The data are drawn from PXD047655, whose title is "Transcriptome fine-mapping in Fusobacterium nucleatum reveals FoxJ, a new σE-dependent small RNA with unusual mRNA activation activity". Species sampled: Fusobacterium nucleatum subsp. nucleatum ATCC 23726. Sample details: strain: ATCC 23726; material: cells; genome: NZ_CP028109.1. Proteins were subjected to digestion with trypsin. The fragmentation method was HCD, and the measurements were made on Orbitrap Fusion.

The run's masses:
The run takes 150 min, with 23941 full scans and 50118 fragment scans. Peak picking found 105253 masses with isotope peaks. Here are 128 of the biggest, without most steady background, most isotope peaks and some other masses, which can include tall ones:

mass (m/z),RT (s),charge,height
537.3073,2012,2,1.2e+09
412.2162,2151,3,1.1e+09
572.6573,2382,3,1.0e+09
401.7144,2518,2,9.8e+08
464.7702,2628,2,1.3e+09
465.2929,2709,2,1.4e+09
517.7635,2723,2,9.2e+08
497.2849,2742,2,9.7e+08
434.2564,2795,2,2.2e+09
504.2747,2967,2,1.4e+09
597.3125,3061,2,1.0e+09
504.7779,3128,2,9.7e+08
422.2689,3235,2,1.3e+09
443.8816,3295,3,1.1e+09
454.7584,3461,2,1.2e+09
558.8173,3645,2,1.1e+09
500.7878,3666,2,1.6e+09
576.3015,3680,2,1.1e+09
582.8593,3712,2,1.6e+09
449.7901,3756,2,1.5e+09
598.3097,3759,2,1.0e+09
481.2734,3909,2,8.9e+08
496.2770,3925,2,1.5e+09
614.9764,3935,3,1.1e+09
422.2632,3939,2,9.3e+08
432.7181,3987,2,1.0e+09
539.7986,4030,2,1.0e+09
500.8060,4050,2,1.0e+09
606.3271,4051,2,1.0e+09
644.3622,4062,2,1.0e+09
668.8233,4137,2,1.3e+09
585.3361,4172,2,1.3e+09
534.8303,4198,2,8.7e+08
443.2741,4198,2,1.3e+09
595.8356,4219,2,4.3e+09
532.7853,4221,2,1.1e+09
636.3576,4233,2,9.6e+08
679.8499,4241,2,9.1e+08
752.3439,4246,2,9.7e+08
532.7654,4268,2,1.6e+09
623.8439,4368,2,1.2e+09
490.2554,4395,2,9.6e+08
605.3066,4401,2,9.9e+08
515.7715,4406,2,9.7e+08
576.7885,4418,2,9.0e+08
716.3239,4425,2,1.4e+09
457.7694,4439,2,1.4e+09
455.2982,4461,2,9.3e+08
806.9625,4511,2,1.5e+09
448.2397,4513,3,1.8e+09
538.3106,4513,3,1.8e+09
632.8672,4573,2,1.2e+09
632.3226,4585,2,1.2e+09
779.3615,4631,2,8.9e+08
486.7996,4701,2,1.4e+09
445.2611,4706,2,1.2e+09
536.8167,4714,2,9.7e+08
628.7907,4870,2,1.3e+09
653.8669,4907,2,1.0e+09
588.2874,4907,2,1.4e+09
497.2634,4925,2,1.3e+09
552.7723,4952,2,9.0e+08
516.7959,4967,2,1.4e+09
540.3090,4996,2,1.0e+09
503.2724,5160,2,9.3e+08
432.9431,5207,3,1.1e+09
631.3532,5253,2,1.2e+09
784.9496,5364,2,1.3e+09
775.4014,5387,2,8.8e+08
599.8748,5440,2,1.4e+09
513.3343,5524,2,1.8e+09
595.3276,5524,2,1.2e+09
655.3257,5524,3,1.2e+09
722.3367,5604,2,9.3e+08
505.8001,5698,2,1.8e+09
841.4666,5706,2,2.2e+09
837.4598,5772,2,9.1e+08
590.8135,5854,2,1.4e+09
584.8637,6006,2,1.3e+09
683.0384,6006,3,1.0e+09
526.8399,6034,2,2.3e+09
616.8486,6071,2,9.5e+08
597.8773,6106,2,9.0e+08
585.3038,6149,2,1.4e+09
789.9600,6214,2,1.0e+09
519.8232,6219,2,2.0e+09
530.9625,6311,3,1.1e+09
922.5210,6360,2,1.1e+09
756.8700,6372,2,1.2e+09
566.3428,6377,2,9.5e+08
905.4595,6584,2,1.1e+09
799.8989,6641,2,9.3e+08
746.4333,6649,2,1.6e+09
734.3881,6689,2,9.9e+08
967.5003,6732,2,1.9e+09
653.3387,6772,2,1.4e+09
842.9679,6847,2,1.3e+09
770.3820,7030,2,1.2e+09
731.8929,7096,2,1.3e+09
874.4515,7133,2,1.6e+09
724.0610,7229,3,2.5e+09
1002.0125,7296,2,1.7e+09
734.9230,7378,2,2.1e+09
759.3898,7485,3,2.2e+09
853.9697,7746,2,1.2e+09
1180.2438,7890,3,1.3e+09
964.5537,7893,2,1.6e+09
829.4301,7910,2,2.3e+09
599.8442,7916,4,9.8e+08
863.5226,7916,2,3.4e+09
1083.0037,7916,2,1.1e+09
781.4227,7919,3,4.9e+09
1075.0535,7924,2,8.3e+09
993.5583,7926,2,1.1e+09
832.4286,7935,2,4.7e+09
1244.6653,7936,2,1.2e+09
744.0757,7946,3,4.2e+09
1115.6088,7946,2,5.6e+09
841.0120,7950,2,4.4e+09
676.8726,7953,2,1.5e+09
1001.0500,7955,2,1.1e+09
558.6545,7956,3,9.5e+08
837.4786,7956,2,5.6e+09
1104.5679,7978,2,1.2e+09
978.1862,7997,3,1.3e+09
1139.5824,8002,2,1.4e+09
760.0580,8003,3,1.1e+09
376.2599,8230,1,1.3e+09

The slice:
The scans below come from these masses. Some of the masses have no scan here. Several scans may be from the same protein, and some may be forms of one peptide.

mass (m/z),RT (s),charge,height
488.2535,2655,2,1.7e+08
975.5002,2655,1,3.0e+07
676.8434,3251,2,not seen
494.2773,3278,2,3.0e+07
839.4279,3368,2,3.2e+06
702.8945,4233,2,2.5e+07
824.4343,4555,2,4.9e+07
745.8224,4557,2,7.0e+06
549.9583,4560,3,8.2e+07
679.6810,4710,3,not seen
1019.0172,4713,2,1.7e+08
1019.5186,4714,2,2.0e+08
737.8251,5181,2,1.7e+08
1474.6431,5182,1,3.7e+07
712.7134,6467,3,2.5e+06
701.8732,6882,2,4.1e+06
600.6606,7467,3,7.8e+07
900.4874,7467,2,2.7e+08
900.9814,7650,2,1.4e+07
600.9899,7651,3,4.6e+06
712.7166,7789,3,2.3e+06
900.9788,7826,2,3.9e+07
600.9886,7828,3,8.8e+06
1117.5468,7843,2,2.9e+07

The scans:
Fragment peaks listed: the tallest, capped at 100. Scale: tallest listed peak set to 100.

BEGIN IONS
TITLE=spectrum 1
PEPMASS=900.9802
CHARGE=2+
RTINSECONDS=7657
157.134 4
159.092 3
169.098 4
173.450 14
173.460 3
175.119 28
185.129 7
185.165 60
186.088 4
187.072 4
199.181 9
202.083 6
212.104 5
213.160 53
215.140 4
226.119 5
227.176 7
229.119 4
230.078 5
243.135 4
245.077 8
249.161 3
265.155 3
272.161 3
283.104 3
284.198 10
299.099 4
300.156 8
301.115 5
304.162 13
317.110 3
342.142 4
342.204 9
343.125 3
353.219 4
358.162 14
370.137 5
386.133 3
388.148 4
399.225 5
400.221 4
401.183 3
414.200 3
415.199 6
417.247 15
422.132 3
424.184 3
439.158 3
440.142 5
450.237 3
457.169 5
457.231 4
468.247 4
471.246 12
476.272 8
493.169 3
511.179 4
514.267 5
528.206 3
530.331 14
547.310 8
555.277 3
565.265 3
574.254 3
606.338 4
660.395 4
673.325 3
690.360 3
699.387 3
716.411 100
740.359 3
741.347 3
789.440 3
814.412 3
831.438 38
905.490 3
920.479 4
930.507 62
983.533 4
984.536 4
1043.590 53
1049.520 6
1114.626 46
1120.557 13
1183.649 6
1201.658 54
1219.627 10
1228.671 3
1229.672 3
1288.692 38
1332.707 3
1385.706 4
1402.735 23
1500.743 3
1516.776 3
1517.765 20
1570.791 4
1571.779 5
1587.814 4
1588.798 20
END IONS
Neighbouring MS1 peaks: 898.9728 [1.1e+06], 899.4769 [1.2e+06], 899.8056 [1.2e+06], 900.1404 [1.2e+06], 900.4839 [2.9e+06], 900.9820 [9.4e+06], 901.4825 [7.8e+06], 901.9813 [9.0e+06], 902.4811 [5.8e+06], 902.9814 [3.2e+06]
Shortlist:
1) VLAN[+0.9840]NSSAIVDWLIER - confident, 99%
Assignments: int(LA-CO) at 157.134, imm(W) at 159.092, y1 at 175.119, int(LA) at 185.129, a2 at 185.165, int(AN[+0.9840]) at 187.072, int(LI-CO) at 199.181, int(NS) at 202.083, b2 at 213.160, int(IE-CO) at 215.140, int(LI) at 227.176, int(N[+0.9840]N) at 230.078, int(IE) at 243.135, int(SAI) at 272.161, b3 at 284.198, int(N[+0.9840]NS-H2O) at 299.099, int(LAN[+0.9840]) at 300.156, int(AN[+0.9840]N) at 301.115, y2 at 304.162, int(N[+0.9840]NS) at 317.110, int(AN[+0.9840]NS) at 388.148, b4 at 399.225, y3-NH3 at 400.221, int(VDW) at 401.183, int(LAN[+0.9840]N) at 414.200, int(DWL) at 415.199, y3 at 417.247, int(IVDW) at 514.267, y4 at 530.331, y5-NH3 at 699.387, y5 at 716.411, b8-H2O at 740.359, b8-NH3 at 741.347, y6-NH3 at 814.412, y6 at 831.438, y7 at 930.507, y8 at 1043.590, y9 at 1114.626, y10-H2O at 1183.649, y10 at 1201.658, y11 at 1288.692, y12-NH3 at 1385.706, y12 at 1402.735, y13-NH3 at 1500.743, y13 at 1517.765, y14-H2O at 1570.791, y14-NH3 at 1571.779, y14 at 1588.798

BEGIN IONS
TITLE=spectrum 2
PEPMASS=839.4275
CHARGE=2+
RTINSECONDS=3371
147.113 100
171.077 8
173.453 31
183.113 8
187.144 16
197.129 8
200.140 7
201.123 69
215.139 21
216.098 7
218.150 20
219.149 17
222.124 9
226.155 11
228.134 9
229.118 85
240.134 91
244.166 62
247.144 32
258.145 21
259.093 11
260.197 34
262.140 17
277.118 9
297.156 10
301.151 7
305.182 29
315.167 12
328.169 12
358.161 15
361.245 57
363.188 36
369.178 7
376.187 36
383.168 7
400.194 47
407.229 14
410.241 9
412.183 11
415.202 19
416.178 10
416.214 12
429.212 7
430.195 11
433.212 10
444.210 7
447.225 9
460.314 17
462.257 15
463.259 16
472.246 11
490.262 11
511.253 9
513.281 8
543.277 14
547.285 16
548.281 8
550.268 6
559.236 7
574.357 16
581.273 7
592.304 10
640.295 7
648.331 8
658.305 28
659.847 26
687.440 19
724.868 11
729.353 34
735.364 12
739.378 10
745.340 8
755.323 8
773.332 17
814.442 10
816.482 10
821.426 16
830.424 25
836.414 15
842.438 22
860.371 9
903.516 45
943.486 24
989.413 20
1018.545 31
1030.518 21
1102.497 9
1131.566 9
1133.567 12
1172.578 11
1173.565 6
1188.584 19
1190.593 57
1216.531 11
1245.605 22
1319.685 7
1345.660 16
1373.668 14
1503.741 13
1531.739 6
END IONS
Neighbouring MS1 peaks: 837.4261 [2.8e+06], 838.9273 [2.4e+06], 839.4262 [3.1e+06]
Shortlist:
1) RGADLSELTSTGGQSAK - possible, 50%
2) RGADLSEITSTGGQSAK - possible, 50%
The I/L forms fit the peaks equally well.
Assignments for the leading candidate: y1 at 147.113, y2-H2O at 200.140, y2-NH3 at 201.123, int(TGG) at 216.098, y2 at 218.150, y3 at 305.182, b4-NH3 at 383.168, b4 at 400.194, y4-NH3 at 416.214, b9 2+ at 472.246, y5 at 490.262, b5 at 513.281, y6 at 547.285, y7 at 648.331, b7 at 729.353, y8 at 735.364, a8 at 814.442, prec-H2O 2+ at 830.424, y9 at 836.414, b8 at 842.438, b9 at 943.486, b10 at 1030.518, b11 at 1131.566, b12 at 1188.584, b13 at 1245.605, b14 at 1373.668, y16-H2O at 1503.741, b16 at 1531.739

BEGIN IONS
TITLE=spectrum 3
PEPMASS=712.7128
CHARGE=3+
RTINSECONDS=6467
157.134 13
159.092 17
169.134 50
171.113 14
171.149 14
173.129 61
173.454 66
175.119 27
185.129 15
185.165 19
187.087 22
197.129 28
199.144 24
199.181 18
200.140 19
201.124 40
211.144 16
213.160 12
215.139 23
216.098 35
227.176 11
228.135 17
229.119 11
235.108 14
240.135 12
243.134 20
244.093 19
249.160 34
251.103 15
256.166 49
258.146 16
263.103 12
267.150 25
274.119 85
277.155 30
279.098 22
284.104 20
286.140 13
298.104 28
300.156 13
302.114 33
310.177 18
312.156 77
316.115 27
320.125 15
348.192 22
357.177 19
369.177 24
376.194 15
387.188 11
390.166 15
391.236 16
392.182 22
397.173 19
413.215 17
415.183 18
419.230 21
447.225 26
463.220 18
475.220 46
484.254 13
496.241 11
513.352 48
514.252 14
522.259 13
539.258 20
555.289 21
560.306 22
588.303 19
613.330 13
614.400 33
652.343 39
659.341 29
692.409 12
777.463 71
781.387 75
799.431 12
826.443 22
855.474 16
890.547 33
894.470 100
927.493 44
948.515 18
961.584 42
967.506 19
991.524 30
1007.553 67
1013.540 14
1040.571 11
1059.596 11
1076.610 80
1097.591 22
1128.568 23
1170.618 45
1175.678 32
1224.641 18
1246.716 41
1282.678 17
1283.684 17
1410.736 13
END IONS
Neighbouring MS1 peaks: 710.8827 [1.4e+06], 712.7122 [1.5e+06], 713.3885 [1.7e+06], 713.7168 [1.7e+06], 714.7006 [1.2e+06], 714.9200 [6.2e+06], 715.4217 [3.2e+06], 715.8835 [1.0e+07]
Shortlist:
1) EADVVVIGAGGAGLTSAIAAHEK - probable, 90%
Assignments: y2-H2O at 258.146, b3-H2O at 298.104, b3 at 316.115, a4 at 387.188, b4-H2O at 397.173, y3 at 413.215, b4 at 415.183, y4 at 484.254, b5-H2O at 496.241, b5 at 514.252, y5 at 555.289, y8 at 826.443, y9 at 927.493, y10 at 1040.571, y11 at 1097.591, y14 at 1282.678, y14 isotope at 1283.684, y16 at 1410.736

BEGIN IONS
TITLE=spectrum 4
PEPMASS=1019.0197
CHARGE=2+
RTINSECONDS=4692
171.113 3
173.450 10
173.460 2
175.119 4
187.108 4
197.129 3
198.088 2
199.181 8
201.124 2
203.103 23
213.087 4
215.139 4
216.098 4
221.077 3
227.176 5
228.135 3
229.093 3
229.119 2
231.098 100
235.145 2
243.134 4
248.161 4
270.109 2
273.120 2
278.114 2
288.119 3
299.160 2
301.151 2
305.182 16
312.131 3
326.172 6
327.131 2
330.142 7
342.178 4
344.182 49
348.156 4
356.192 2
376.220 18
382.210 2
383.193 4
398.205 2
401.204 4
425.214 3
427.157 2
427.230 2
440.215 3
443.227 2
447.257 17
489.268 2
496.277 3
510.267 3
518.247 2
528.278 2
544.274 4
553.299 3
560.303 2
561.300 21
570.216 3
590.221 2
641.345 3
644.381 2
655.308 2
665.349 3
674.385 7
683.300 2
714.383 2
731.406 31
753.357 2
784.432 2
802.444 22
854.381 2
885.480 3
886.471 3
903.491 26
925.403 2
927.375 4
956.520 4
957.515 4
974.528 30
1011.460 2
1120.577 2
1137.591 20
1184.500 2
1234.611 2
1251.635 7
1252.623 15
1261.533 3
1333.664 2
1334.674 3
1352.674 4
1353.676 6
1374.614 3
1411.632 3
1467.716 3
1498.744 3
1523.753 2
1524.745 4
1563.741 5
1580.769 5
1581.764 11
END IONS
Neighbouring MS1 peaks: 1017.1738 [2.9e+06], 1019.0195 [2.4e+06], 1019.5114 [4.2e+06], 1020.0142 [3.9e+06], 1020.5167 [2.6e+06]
Shortlist:
1) TELLGGNTNYATAGLNAAGTK - confident, 99%
Assignments: int(LG) at 171.113, int(NT-H2O) at 198.088, int(LL-CO) at 199.181, a2 at 203.103, b2-H2O at 213.087, int(EL-CO) at 215.139, int(NT) at 216.098, int(LL) at 227.176, int(LN) at 228.135, int(GGN) at 229.093, b2 at 231.098, int(EL) at 243.134, y2 at 248.161, int(GNT) at 273.120, int(NY) at 278.114, int(ATAG) at 301.151, y3 at 305.182, int(NTN-H2O) at 312.131, b3-H2O at 326.172, int(NTN) at 330.142, int(LGGN) at 342.178, b3 at 344.182, int(AGLN) at 356.192, y4 at 376.220, y5 at 447.257, b5-H2O at 496.277, y6-NH3 at 544.274, b6-H2O at 553.299, y6 at 561.300, y7 at 674.385, y8-NH3 at 714.383, y8 at 731.406, y9-H2O at 784.432, y9 at 802.444, y10-H2O at 885.480, y10-NH3 at 886.471, y10 at 903.491, y11-H2O at 956.520, y11-H2O isotope at 957.515, y11 at 974.528, y12 at 1137.591, y13-NH3 at 1234.611, y13 at 1251.635, y14-H2O at 1334.674, y14 at 1352.674, y16 at 1523.753, y17-NH3 at 1563.741, y17 at 1580.769

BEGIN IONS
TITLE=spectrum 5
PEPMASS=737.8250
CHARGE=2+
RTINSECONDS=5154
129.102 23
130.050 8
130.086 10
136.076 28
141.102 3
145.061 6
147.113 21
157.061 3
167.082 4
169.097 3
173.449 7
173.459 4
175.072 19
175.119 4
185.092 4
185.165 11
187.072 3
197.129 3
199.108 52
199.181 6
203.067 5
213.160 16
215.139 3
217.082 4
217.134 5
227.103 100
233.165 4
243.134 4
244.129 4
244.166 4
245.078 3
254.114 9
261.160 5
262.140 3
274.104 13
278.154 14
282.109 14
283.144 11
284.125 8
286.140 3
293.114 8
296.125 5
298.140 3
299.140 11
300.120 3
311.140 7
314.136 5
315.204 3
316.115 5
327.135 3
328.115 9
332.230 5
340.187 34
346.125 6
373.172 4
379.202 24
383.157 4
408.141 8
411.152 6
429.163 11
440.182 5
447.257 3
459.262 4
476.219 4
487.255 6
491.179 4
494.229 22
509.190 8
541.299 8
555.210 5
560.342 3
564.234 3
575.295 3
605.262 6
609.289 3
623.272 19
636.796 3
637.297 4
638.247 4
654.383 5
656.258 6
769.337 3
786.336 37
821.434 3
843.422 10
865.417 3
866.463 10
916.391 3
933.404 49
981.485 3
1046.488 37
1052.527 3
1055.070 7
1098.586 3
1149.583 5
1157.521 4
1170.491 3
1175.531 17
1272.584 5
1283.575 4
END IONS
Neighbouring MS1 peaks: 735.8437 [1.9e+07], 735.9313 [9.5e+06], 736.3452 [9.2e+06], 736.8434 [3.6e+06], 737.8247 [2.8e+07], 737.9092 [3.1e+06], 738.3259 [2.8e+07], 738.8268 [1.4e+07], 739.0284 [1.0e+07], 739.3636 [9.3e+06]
Shortlist:
1) DSPELFYEDTMK - confident, 99%
Assignments: y1-H2O at 129.102, y1-NH3 at 130.086, imm(Y) at 136.076, y1 at 147.113, a2 at 175.072, b2 at 203.067, y2 at 278.154, b3-H2O at 282.109, int(SPE-H2O) at 296.125, b3 at 300.120, int(SPE) at 314.136, int(EDT-H2O) at 328.115, int(PEL) at 340.187, int(EDT) at 346.125, y3 at 379.202, int(YED) at 408.141, b4-H2O at 411.152, b4 at 429.163, int(FYE) at 440.182, y4-H2O at 476.219, int(PELF) at 487.255, y4 at 494.229, int(YEDT) at 509.190, int(FYED) at 555.210, y5-H2O at 605.262, y5 at 623.272, y10 2+ at 636.796, y6 at 786.336, y7 at 933.404, y8 at 1046.488, y9-H2O at 1157.521, y9 at 1175.531, y10 at 1272.584
Probably mixed in: IVIPADPDLPEAPK (2+), giving b2 at 213.160, y2 at 244.166, y3 at 315.204, y5 at 541.299, y6 at 654.383, y8 at 866.463, y9 at 981.485, y10 at 1052.527, y11 at 1149.583

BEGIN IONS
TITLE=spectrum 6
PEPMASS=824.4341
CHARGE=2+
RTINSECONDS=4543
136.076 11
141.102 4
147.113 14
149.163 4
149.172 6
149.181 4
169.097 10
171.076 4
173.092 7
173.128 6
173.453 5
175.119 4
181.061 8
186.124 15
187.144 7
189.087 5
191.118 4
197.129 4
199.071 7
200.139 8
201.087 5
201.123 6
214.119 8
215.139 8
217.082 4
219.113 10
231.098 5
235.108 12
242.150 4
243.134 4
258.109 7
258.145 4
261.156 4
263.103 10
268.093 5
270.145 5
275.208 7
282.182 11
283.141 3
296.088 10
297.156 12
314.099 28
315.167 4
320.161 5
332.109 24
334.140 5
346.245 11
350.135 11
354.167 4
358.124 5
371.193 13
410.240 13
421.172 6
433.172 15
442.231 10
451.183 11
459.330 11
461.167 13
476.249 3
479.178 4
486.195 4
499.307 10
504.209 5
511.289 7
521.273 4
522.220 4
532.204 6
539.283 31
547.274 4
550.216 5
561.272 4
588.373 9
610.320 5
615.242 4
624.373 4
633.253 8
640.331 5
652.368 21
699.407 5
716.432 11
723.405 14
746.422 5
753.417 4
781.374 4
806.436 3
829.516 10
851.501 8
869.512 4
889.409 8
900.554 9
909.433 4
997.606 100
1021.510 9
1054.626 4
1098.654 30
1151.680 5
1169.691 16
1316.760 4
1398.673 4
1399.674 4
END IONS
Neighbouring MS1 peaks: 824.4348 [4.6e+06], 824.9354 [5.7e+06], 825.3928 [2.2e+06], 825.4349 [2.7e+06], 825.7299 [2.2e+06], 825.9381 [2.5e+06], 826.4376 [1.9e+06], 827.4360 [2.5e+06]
Shortlist:
1) ESDFATPAIQEIAKK - confident, 99%
Assignments: int(PA-CO) at 141.102, y1 at 147.113, int(PA) at 169.097, int(AT) at 173.092, a2 at 189.087, int(FA-CO) at 191.118, b2-H2O at 199.071, int(AK) at 200.139, int(EI-CO) at 215.139, b2 at 217.082, int(FA) at 219.113, int(DF-CO) at 235.108, int(IQ) at 242.150, int(EI) at 243.134, int(QE) at 258.109, int(DF) at 263.103, int(ATP) at 270.145, y2 at 275.208, int(PAI) at 282.182, b3-H2O at 314.099, int(FAT) at 320.161, b3 at 332.109, int(DFA) at 334.140, y3 at 346.245, int(SDF) at 350.135, int(IQE) at 371.193, int(PAIQ) at 410.240, int(SDFA) at 421.172, int(AIQE) at 442.231, a4 at 451.183, y4 at 459.330, b4-H2O at 461.167, b4 at 479.178, y9 2+ at 499.307, a5 at 522.220, b5-H2O at 532.204, int(PAIQE) at 539.283, b5 at 550.216, y5 at 588.373, b6-H2O at 633.253, int(PAIQEI) at 652.368, y6-NH3 at 699.407, y6 at 716.432, y7 at 829.516, y8 at 900.554, y9 at 997.606, y10 at 1098.654, y11-H2O at 1151.680, y11 at 1169.691, y12 at 1316.760

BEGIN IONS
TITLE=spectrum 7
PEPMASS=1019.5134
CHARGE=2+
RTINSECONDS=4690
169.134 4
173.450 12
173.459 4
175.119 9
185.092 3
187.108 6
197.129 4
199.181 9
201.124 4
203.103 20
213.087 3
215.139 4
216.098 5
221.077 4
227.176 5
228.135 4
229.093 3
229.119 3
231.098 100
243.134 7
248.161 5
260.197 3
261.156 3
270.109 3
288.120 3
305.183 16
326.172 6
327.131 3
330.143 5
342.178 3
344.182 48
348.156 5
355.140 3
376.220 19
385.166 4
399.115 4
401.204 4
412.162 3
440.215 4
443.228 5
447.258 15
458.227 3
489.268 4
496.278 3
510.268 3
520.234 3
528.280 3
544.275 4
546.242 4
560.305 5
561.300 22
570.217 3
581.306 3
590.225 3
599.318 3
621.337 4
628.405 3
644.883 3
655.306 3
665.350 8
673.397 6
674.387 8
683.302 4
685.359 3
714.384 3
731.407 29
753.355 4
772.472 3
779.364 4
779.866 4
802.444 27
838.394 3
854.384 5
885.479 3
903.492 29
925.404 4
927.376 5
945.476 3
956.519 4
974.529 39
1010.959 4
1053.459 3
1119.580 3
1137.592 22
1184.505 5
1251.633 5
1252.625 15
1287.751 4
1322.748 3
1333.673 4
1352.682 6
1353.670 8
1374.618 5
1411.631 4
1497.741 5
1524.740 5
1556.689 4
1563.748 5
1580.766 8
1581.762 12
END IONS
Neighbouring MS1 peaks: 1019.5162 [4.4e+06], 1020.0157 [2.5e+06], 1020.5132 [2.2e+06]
Compared with scan 4, this peptide measures about 0.99 Da heavier. Recurring here: scan 4's y5, y6, y7, y8, y9, y10, y11 and y12. Moved by the same mass: that scan's y13 to 1252.625, y14 to 1353.670, y16 to 1524.740, y17 to 1581.762.
Shortlist:
1) TELLGGNTN[+0.9840]YATAGLNAAGTK - likely, 80%
2) TELLGGN[+0.9840]TNYATAGLNAAGTK - unlikely, 15%
Positional isomers that this scan does not fully resolve.
Assignments for the leading candidate: int(LL-CO) at 199.181, a2 at 203.103, b2-H2O at 213.087, int(EL-CO) at 215.139, int(NT) at 216.098, int(LL) at 227.176, int(LN) at 228.135, int(GGN) at 229.093, b2 at 231.098, int(EL) at 243.134, y2 at 248.161, y3 at 305.183, b3-H2O at 326.172, int(GGNT) at 330.143, int(LGGN) at 342.178, b3 at 344.182, y4 at 376.220, y5 at 447.258, b5-H2O at 496.278, y6-NH3 at 544.275, y6 at 561.300, y7 at 674.387, b7 at 685.359, y8-NH3 at 714.384, y8 at 731.407, y9 at 802.444, y10-H2O at 885.479, y10 at 903.492, y11-H2O at 956.519, y11 at 974.529, y12-H2O at 1119.580, y12 at 1137.592, y13 at 1252.625, y14 at 1353.670, y16 at 1524.740, y17-H2O at 1563.748, y17 at 1581.762

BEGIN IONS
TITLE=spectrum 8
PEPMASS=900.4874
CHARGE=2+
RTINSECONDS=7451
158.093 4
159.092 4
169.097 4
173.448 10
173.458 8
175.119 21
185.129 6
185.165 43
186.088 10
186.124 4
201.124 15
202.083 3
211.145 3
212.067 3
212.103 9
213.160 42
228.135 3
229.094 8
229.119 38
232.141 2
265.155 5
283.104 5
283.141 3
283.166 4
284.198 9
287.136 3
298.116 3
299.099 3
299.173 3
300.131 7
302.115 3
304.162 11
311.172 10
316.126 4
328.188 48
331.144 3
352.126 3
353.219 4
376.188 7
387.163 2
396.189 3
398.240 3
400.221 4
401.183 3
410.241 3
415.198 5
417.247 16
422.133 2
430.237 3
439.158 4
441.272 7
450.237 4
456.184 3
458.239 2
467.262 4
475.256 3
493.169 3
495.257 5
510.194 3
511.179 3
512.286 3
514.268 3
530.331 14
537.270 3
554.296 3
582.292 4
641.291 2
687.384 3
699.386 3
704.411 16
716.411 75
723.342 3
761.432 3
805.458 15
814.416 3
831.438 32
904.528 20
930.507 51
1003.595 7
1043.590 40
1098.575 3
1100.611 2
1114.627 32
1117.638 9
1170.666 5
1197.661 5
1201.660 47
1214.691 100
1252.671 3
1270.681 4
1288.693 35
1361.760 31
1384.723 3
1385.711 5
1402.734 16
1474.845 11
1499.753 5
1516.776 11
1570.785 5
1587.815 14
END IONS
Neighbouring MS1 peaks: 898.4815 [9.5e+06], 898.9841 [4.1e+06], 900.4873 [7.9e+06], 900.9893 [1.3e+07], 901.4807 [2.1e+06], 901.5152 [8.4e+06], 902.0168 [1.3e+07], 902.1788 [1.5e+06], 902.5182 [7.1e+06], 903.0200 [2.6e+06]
Against scan 1, the neutral mass is about 0.99 Da lighter. Shared peaks include that scan's y5, y6, y7, y8, y9, y10, y11 and y12. Shifted by that mass: that scan's b4 to 398.240, y13 to 1516.776, y14 to 1587.815.
Shortlist:
1) VLANNSSAIVDWLIER - confident, 99%
Assignments: y1-NH3 at 158.093, imm(W) at 159.092, y1 at 175.119, int(LA) at 185.129, a2 at 185.165, int(AN) at 186.088, int(NS) at 202.083, b2 at 213.160, int(NN) at 229.094, b3 at 284.198, y2-NH3 at 287.136, int(NNS-H2O) at 298.116, int(LAN) at 299.173, int(ANN) at 300.131, int(DW) at 302.115, y2 at 304.162, int(NNS) at 316.126, int(IVD) at 328.188, int(ANNS) at 387.163, b4 at 398.240, y3-NH3 at 400.221, int(VDW) at 401.183, int(DWL) at 415.198, y3 at 417.247, b5-NH3 at 495.257, b5 at 512.286, int(IVDW) at 514.268, y4 at 530.331, b6-NH3 at 582.292, y5-NH3 at 699.386, y5 at 716.411, y6-NH3 at 814.416, y6 at 831.438, y7 at 930.507, y8 at 1043.590, y9 at 1114.627, y10 at 1201.660, y11-H2O at 1270.681, y11 at 1288.693, y12-H2O at 1384.723, y12-NH3 at 1385.711, y12 at 1402.734, y13-NH3 at 1499.753, y13 at 1516.776, y14-NH3 at 1570.785, y14 at 1587.815

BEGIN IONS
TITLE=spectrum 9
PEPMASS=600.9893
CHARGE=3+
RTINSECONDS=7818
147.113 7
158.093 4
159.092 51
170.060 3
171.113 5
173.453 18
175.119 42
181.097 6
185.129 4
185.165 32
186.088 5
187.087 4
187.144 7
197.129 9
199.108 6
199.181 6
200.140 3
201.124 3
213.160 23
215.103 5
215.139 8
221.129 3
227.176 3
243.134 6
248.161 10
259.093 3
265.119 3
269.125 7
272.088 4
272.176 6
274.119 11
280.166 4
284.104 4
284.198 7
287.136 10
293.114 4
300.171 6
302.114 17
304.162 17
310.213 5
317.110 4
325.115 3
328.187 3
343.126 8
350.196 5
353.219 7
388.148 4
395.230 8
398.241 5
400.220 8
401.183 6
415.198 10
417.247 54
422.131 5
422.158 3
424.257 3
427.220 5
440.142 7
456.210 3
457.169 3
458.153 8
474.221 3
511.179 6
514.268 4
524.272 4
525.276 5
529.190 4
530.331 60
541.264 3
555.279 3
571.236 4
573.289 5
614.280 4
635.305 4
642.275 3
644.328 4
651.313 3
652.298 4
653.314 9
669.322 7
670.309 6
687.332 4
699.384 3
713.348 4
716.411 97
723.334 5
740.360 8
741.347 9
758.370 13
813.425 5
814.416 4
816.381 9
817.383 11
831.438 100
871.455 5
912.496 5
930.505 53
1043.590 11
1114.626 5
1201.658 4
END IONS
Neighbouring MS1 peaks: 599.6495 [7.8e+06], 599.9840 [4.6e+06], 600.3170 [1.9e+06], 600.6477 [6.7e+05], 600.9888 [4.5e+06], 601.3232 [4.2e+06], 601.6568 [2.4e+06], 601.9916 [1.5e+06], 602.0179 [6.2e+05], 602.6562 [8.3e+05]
The same neutral mass as scan 1, at another charge, but 3 min later. A modification may sit on another residue here, which would move the fragments between the two sites. The peaks in common include that scan's y3, y4, y5, y6, y7, y8, y9 and y10.
Shortlist:
1) VLANN[+0.9840]SSAIVDWLIER - probable, 85%
2) VLAN[+0.9840]NSSAIVDWLIER - unlikely, 10%
Positional isomers that this scan does not fully resolve.
Assignments for the leading candidate: y1-NH3 at 158.093, imm(W) at 159.092, y1 at 175.119, int(LA) at 185.129, a2 at 185.165, int(AN) at 186.088, int(LI-CO) at 199.181, b2 at 213.160, int(VD) at 215.103, int(IE-CO) at 215.139, int(LI) at 227.176, int(IE) at 243.134, int(WL-CO) at 272.176, int(DW-CO) at 274.119, b3 at 284.198, y2-NH3 at 287.136, int(WL) at 300.171, int(DW) at 302.114, y2 at 304.162, int(NN[+0.9840]S) at 317.110, int(IVD) at 328.187, y5-NH3 2+ at 350.196, int(ANN[+0.9840]S) at 388.148, b4 at 398.241, y3-NH3 at 400.220, int(VDW) at 401.183, int(DWL) at 415.198, y3 at 417.247, int(IVDW) at 514.268, y4 at 530.331, b7-H2O at 669.322, b7-NH3 at 670.309, b7 at 687.332, y5-NH3 at 699.384, y5 at 716.411, b8-H2O at 740.360, b8-NH3 at 741.347, b8 at 758.370, y6-H2O at 813.425, y6-NH3 at 814.416, y6 at 831.438, b9 at 871.455, y7-H2O at 912.496, y7 at 930.505, y8 at 1043.590, y9 at 1114.626, y10 at 1201.658

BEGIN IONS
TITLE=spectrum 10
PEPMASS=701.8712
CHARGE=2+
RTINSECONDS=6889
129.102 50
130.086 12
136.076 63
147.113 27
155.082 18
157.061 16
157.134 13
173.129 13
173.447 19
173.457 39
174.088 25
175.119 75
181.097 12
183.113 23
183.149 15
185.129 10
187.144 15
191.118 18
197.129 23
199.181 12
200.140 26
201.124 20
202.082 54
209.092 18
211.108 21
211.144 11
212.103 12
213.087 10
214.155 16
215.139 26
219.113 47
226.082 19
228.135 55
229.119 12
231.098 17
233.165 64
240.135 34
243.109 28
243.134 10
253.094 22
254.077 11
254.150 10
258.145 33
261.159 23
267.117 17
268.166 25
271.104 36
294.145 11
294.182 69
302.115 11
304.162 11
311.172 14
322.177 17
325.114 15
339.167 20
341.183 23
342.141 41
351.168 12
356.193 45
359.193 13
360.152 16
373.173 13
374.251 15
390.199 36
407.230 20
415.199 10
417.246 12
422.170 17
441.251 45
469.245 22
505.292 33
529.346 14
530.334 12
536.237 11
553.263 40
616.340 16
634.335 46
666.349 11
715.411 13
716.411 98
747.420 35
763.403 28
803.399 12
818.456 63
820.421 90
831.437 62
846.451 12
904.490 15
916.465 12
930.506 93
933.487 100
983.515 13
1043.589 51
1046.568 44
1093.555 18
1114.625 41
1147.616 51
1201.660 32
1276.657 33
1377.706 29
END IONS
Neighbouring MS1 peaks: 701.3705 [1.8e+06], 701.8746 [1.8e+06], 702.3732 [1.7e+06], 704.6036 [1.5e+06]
Against scan 8, this peptide measures about 397.23 Da lighter. Recurring here: that scan's y3, y4, y5, y6, y7, y8, y9 and y10.
Shortlist:
1) NSSAIVDWLIER - confident, 99%
Assignments: a2 at 174.088, y1 at 175.119, b2 at 202.082, b3-H2O at 271.104, y2 at 304.162, b4-H2O at 342.141, int(SSAI) at 359.193, b4 at 360.152, int(DWL) at 415.199, y3 at 417.246, y4 at 530.334, y5 at 716.411, y6 at 831.437, y7 at 930.506, y8 at 1043.589, y9 at 1114.625, y10 at 1201.660

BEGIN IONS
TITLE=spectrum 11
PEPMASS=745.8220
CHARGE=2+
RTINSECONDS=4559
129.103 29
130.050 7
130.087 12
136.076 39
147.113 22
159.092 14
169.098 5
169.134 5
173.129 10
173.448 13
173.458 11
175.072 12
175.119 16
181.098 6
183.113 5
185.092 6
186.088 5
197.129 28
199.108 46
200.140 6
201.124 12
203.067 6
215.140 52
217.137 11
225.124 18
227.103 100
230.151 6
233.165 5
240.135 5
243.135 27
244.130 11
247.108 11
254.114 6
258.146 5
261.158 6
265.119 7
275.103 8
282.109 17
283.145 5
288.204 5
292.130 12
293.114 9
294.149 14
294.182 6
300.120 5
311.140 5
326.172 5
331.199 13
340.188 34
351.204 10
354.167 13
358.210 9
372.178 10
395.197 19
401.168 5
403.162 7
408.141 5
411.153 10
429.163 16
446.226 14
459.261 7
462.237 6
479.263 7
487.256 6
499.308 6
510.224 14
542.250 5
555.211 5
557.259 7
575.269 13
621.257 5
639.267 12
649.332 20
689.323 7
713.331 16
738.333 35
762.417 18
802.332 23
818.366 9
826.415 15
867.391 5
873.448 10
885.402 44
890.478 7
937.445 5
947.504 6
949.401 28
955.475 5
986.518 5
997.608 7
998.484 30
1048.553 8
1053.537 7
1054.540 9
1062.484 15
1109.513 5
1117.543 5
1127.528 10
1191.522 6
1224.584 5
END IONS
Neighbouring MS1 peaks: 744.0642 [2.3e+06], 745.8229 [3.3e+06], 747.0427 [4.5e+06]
Compared with scan 5, the neutral mass is about 15.99 Da heavier. Shared peaks include that scan's b2, b3, b4 and y1. Moved by the same mass: that scan's y2 to 294.149, y3 to 395.197, y4 to 510.224, y5 to 639.267, y6 to 802.332.
Shortlist:
1) DSPELFYEDTM[+15.9949]K - confident, 99%
Assignments: y1-H2O at 129.103, y1-NH3 at 130.087, imm(Y) at 136.076, y1 at 147.113, a2 at 175.072, b2 at 203.067, y2-CH4SO at 230.151, b3-H2O at 282.109, y2 at 294.149, b3 at 300.120, y3-CH4SO at 331.199, int(PEL) at 340.188, y3 at 395.197, a4 at 401.168, int(YED) at 408.141, b4-H2O at 411.153, b4 at 429.163, y4-CH4SO at 446.226, int(PELF) at 487.256, y4 at 510.224, b5 at 542.250, int(FYED) at 555.211, y5-CH4SO at 575.269, y5-H2O at 621.257, y5 at 639.267, y6-CH4SO at 738.333, y6 at 802.332, y7-CH4SO at 885.402, y7 at 949.401, y8-CH4SO at 998.484, y8 at 1062.484, y9-CH4SO at 1127.528, y9 at 1191.522, y10-CH4SO at 1224.584
Probably mixed in: ELEYQLSM[+15.9949]QGFK (2+), giving b2 at 243.135, y2 at 294.182, y3 at 351.204, b3 at 372.178, y4 at 479.263, y6 at 713.331, y7 at 826.415, y9 at 1117.543

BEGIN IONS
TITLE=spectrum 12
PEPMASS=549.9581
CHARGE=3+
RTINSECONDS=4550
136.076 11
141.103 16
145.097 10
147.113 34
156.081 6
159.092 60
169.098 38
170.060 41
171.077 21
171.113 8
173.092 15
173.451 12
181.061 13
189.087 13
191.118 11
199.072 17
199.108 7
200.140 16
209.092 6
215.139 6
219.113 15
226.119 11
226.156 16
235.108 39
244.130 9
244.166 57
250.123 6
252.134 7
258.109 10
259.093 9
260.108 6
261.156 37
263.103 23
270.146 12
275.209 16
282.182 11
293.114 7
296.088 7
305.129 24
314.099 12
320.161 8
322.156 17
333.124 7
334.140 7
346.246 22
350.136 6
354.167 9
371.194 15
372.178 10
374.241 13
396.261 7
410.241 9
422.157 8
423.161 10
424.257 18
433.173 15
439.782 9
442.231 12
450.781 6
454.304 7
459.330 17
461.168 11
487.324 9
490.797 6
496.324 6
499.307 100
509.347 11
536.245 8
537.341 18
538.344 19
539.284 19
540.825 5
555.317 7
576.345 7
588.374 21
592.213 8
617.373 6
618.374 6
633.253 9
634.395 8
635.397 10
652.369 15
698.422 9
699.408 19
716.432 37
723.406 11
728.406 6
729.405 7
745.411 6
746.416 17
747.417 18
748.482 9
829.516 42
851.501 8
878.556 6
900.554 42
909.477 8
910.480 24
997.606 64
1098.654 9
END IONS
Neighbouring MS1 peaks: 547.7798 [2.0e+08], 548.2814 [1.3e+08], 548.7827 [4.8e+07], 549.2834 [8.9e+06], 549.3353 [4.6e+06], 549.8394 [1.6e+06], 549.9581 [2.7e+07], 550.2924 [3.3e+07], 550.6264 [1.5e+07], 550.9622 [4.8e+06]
The same neutral mass as scan 6, in a different charge state and at about the same time. Recurring here: scan 6's y4, y5, y6, y7, y8, y9, y9 2+ and y10.
Shortlist:
1) ESDFATPAIQEIAKK - confident, 99%
Assignments: y1 at 147.113, a2 at 189.087, b2-H2O at 199.072, int(ATP-H2O) at 252.134, int(ATP) at 270.146, y2 at 275.209, int(PAI) at 282.182, b3-H2O at 314.099, int(FAT) at 320.161, int(DFA) at 334.140, y3 at 346.246, int(SDF) at 350.136, int(IQE) at 371.194, int(PAIQ) at 410.241, int(AIQE) at 442.231, y8 2+ at 450.781, y4 at 459.330, b4-H2O at 461.168, y9-NH3 2+ at 490.797, y9 2+ at 499.307, int(PAIQE) at 539.284, y10-H2O 2+ at 540.825, y11-H2O 2+ at 576.345, y5 at 588.374, b6-H2O at 633.253, int(PAIQEI) at 652.369, y6-H2O at 698.422, y6-NH3 at 699.408, y6 at 716.432, y7 at 829.516, y8 at 900.554, y9 at 997.606, y10 at 1098.654

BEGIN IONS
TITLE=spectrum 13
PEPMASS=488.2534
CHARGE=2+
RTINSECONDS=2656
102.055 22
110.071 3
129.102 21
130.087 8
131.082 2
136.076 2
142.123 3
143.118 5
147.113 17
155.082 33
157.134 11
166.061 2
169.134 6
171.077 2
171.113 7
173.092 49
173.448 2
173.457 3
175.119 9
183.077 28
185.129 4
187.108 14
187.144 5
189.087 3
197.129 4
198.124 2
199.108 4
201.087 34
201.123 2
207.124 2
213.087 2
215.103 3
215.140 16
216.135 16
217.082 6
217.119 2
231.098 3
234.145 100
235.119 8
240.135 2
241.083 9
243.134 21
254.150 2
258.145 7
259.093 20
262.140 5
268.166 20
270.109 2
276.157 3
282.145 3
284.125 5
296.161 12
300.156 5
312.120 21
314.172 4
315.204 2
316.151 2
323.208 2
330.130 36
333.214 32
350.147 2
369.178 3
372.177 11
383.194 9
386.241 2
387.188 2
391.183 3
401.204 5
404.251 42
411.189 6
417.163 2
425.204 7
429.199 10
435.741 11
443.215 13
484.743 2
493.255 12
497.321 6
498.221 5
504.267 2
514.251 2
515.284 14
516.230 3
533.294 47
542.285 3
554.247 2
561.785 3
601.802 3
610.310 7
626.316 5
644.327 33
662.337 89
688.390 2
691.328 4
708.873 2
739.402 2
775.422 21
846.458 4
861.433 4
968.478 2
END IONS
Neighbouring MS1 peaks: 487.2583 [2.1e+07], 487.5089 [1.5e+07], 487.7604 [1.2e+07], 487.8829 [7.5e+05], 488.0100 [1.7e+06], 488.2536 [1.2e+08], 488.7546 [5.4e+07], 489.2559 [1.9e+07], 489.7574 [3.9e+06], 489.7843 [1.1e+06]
Shortlist:
1) EAIEEAVSK - confident, 99%
Assignments: a1 at 102.055, y1-H2O at 129.102, y1-NH3 at 130.087, int(AV-CO) at 143.118, y1 at 147.113, int(AI-CO) at 157.134, int(AV) at 171.113, a2 at 173.092, b2-H2O at 183.077, int(AI) at 185.129, int(VS) at 187.108, b2 at 201.087, int(IE-CO) at 215.140, y2-H2O at 216.135, y2-NH3 at 217.119, int(EE-CO) at 231.098, y2 at 234.145, int(EE-H2O) at 241.083, int(IE) at 243.134, y5-H2O 2+ at 258.145, int(EE) at 259.093, int(EAV-H2O) at 282.145, b3-H2O at 296.161, int(EAV) at 300.156, int(EEA-H2O) at 312.120, b3 at 314.172, y3-H2O at 315.204, int(EEA) at 330.130, y3 at 333.214, int(IEE) at 372.177, y4-H2O at 386.241, int(EAVS) at 387.188, y4 at 404.251, b4-H2O at 425.204, int(EEAV) at 429.199, b4 at 443.215, y5-H2O at 515.284, y5 at 533.294, b5-H2O at 554.247, y6-H2O at 644.327, y6 at 662.337, y7 at 775.422, y8 at 846.458

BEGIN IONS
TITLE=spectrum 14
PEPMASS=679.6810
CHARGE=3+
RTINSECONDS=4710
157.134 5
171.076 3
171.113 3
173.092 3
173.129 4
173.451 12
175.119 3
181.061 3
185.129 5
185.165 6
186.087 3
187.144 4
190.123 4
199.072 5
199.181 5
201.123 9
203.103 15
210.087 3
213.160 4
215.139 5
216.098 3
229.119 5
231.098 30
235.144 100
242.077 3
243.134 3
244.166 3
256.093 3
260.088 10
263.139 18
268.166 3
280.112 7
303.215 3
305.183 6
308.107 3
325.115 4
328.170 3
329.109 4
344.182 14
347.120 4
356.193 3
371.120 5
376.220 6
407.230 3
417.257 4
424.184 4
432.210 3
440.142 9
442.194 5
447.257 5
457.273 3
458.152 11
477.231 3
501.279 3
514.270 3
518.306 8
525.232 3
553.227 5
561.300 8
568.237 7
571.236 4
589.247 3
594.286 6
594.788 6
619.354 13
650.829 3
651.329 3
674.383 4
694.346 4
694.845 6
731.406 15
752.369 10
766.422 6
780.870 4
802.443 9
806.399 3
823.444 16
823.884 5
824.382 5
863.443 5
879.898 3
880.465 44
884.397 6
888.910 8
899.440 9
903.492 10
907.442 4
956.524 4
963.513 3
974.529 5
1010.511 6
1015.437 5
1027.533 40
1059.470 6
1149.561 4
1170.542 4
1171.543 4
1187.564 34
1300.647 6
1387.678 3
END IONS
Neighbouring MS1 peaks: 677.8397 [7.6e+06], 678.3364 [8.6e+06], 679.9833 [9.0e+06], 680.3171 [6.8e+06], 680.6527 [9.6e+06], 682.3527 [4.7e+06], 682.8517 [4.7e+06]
The same neutral mass as scan 4, in a different charge state and at about the same time. The peaks in common include scan 4's y4, y5, y6, y7, y8, y9, y10 and y11.
Shortlist:
1) TELLGGNTNYATAGLNAAGTK - confident, 99%
Assignments: a2 at 203.103, b2 at 231.098, y3 at 305.183, b3 at 344.182, y4 at 376.220, y5 at 447.257, y6 at 561.300, y7 at 674.383, y8 at 731.406, y9 at 802.443, y10 at 903.492, y11-H2O at 956.524, y11 at 974.529

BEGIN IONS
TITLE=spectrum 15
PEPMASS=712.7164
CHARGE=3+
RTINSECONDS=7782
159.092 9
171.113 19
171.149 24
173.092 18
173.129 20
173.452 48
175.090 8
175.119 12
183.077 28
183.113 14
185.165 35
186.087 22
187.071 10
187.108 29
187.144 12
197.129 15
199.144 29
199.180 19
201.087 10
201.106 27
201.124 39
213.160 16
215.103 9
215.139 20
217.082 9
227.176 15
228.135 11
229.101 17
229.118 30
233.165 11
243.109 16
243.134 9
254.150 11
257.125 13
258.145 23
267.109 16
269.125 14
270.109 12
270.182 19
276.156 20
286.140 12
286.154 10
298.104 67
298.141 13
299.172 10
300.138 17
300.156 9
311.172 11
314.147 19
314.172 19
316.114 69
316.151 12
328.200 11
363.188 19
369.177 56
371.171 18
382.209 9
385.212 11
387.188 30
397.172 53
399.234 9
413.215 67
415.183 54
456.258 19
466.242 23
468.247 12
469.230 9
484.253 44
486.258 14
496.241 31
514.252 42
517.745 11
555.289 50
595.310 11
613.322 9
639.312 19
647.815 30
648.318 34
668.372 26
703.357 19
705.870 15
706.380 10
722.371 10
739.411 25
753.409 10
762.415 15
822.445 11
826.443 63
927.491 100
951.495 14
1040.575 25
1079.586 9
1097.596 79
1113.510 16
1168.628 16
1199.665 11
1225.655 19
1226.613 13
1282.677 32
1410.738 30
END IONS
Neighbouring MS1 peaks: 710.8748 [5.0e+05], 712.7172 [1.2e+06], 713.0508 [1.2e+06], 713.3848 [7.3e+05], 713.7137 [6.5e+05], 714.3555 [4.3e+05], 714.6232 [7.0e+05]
Same precursor as scan 3, but 22 min later. Shared peaks include scan 3's y4, y5, y8, y9, y10, y11, y14 and y16.
Shortlist:
1) EADVVVIGAGGAGLTSAIAAHEK - confident, 99%
Assignments: int(IG) at 171.113, int(VV-CO) at 171.149, a2 at 173.092, b2-H2O at 183.077, int(VI-CO) at 185.165, int(GAG) at 186.087, int(AD) at 187.071, int(DV-CO) at 187.108, int(LT-CO) at 187.144, int(LT-H2O) at 197.129, int(VV) at 199.144, b2 at 201.087, int(VI) at 213.160, int(DV) at 215.103, int(LT) at 215.139, int(GAGG) at 243.109, int(AGGA) at 257.125, y2-H2O at 258.145, int(HE) at 267.109, int(VIG) at 270.182, y2 at 276.156, int(ADV) at 286.140, b3-H2O at 298.104, int(IGAG) at 299.172, int(DVV) at 314.172, b3 at 316.114, int(ADVV) at 385.212, a4 at 387.188, b4-H2O at 397.172, y3 at 413.215, b4 at 415.183, y4-H2O at 466.242, y4 at 484.253, a5 at 486.258, b5-H2O at 496.241, b5 at 514.252, y5 at 555.289, b6-H2O at 595.310, b6 at 613.322, y6 at 668.372, y16 2+ at 705.870, y7 at 739.411, y17-H2O 2+ at 753.409, y17 2+ at 762.415, y8 at 826.443, y9 at 927.491, y10 at 1040.575, y11-H2O at 1079.586, y11 at 1097.596, y12 at 1168.628, y13 at 1225.655, y14 at 1282.677, y16 at 1410.738

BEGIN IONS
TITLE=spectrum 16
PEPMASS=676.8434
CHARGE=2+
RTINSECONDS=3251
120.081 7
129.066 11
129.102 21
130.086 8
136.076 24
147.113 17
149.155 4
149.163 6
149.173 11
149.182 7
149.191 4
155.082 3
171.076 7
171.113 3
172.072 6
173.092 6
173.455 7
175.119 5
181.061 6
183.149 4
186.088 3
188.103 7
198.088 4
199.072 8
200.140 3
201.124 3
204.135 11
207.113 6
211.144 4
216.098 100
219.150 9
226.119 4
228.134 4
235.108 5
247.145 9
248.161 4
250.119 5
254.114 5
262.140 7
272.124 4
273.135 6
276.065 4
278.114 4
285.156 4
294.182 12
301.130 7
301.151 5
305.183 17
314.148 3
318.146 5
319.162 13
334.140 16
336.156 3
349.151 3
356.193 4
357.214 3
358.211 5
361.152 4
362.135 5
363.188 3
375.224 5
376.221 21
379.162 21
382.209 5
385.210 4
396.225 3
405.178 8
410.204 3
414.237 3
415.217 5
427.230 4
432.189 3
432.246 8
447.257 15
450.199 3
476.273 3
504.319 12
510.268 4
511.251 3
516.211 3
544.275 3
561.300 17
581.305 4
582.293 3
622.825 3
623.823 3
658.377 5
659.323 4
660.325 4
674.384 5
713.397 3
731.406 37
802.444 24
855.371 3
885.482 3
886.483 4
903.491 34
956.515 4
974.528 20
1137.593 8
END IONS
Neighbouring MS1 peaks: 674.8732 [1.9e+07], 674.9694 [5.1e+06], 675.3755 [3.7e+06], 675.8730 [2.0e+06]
Relative to scan 14, this peptide measures about 684.35 Da lighter. The peaks in common include scan 14's y4, y5, y6, y7, y8, y9, y10 and y11.
Shortlist:
1) TNYATAGLNAAGTK - confident, 99%
Assignments: int(AG) at 129.066, y1-H2O at 129.102, y1-NH3 at 130.086, imm(Y) at 136.076, y1 at 147.113, int(AT-H2O) at 155.082, int(GL) at 171.113, int(AT) at 173.092, int(NA) at 186.088, a2 at 188.103, b2-H2O at 198.088, b2-NH3 at 199.072, int(LN-CO) at 200.140, int(YA-CO) at 207.113, b2 at 216.098, int(LN) at 228.134, int(YA) at 235.108, y2 at 248.161, int(NY-CO) at 250.119, int(NY) at 278.114, int(GLN) at 285.156, int(ATAG) at 301.151, y3 at 305.183, int(NAAG) at 314.148, int(YAT-H2O) at 318.146, int(YAT) at 336.156, int(NYA) at 349.151, int(AGLN) at 356.193, y4-H2O at 358.211, b3-H2O at 361.152, b3-NH3 at 362.135, y4 at 376.221, b3 at 379.162, b4-H2O at 432.189, y5 at 447.257, b4 at 450.199, y6-NH3 at 544.275, y6 at 561.300, y7 at 674.384, y8-H2O at 713.397, y8 at 731.406, y9 at 802.444, y10-H2O at 885.482, y10-H2O isotope at 886.483, y10 at 903.491, y11-H2O at 956.515, y11 at 974.528, y12 at 1137.593

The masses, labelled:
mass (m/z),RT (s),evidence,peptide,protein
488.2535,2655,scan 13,EAIEEAVSK,Urocanate reductase (D5RE27)
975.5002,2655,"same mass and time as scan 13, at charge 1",EAIEEAVSK,Urocanate reductase (D5RE27)
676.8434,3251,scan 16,TNYATAGLNAAGTK,Urocanate reductase (D5RE27)
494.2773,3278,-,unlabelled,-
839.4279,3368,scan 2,RGADLSELTSTGGQSAK (I or L uncertain),Urocanate reductase (D5RE27)
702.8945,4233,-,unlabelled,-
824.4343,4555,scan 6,ESDFATPAIQEIAKK,Urocanate reductase (D5RE27)
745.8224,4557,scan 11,DSPELFYEDTM[+15.9949]K,Urocanate reductase (D5RE27)
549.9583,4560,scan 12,ESDFATPAIQEIAKK,Urocanate reductase (D5RE27)
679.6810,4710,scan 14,TELLGGNTNYATAGLNAAGTK,Urocanate reductase (D5RE27)
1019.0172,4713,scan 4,TELLGGNTNYATAGLNAAGTK,Urocanate reductase (D5RE27)
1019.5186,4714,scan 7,TELLGGNTN[+0.9840]YATAGLNAAGTK (site uncertain),Urocanate reductase (D5RE27)
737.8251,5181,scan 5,DSPELFYEDTMK,Urocanate reductase (D5RE27)
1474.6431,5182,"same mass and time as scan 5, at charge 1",DSPELFYEDTMK,Urocanate reductase (D5RE27)
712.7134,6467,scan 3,EADVVVIGAGGAGLTSAIAAHEK,Urocanate reductase (D5RE27)
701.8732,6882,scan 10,NSSAIVDWLIER,Urocanate reductase (D5RE27)
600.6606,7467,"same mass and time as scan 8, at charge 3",VLANNSSAIVDWLIER,Urocanate reductase (D5RE27)
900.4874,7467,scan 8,VLANNSSAIVDWLIER,Urocanate reductase (D5RE27)
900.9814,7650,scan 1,VLAN[+0.9840]NSSAIVDWLIER,Urocanate reductase (D5RE27)
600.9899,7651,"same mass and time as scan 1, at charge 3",VLAN[+0.9840]NSSAIVDWLIER,Urocanate reductase (D5RE27)
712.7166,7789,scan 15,EADVVVIGAGGAGLTSAIAAHEK,Urocanate reductase (D5RE27)
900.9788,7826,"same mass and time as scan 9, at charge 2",VLANN[+0.9840]SSAIVDWLIER (site uncertain),Urocanate reductase (D5RE27)
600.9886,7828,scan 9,VLANN[+0.9840]SSAIVDWLIER (site uncertain),Urocanate reductase (D5RE27)
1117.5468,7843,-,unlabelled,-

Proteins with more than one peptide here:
- Scans 1, 2, 3, 4, 5, 6, 7, 8, 9, 10, 11, 12, 13, 14, 15 and 16: 9 peptides of Urocanate reductase (HMPREF0397_1462, D5RE27). These scans cover residues 66-80, 104-112, 133-155, 165-185, 194-205 and 218-249 of its 577 residues.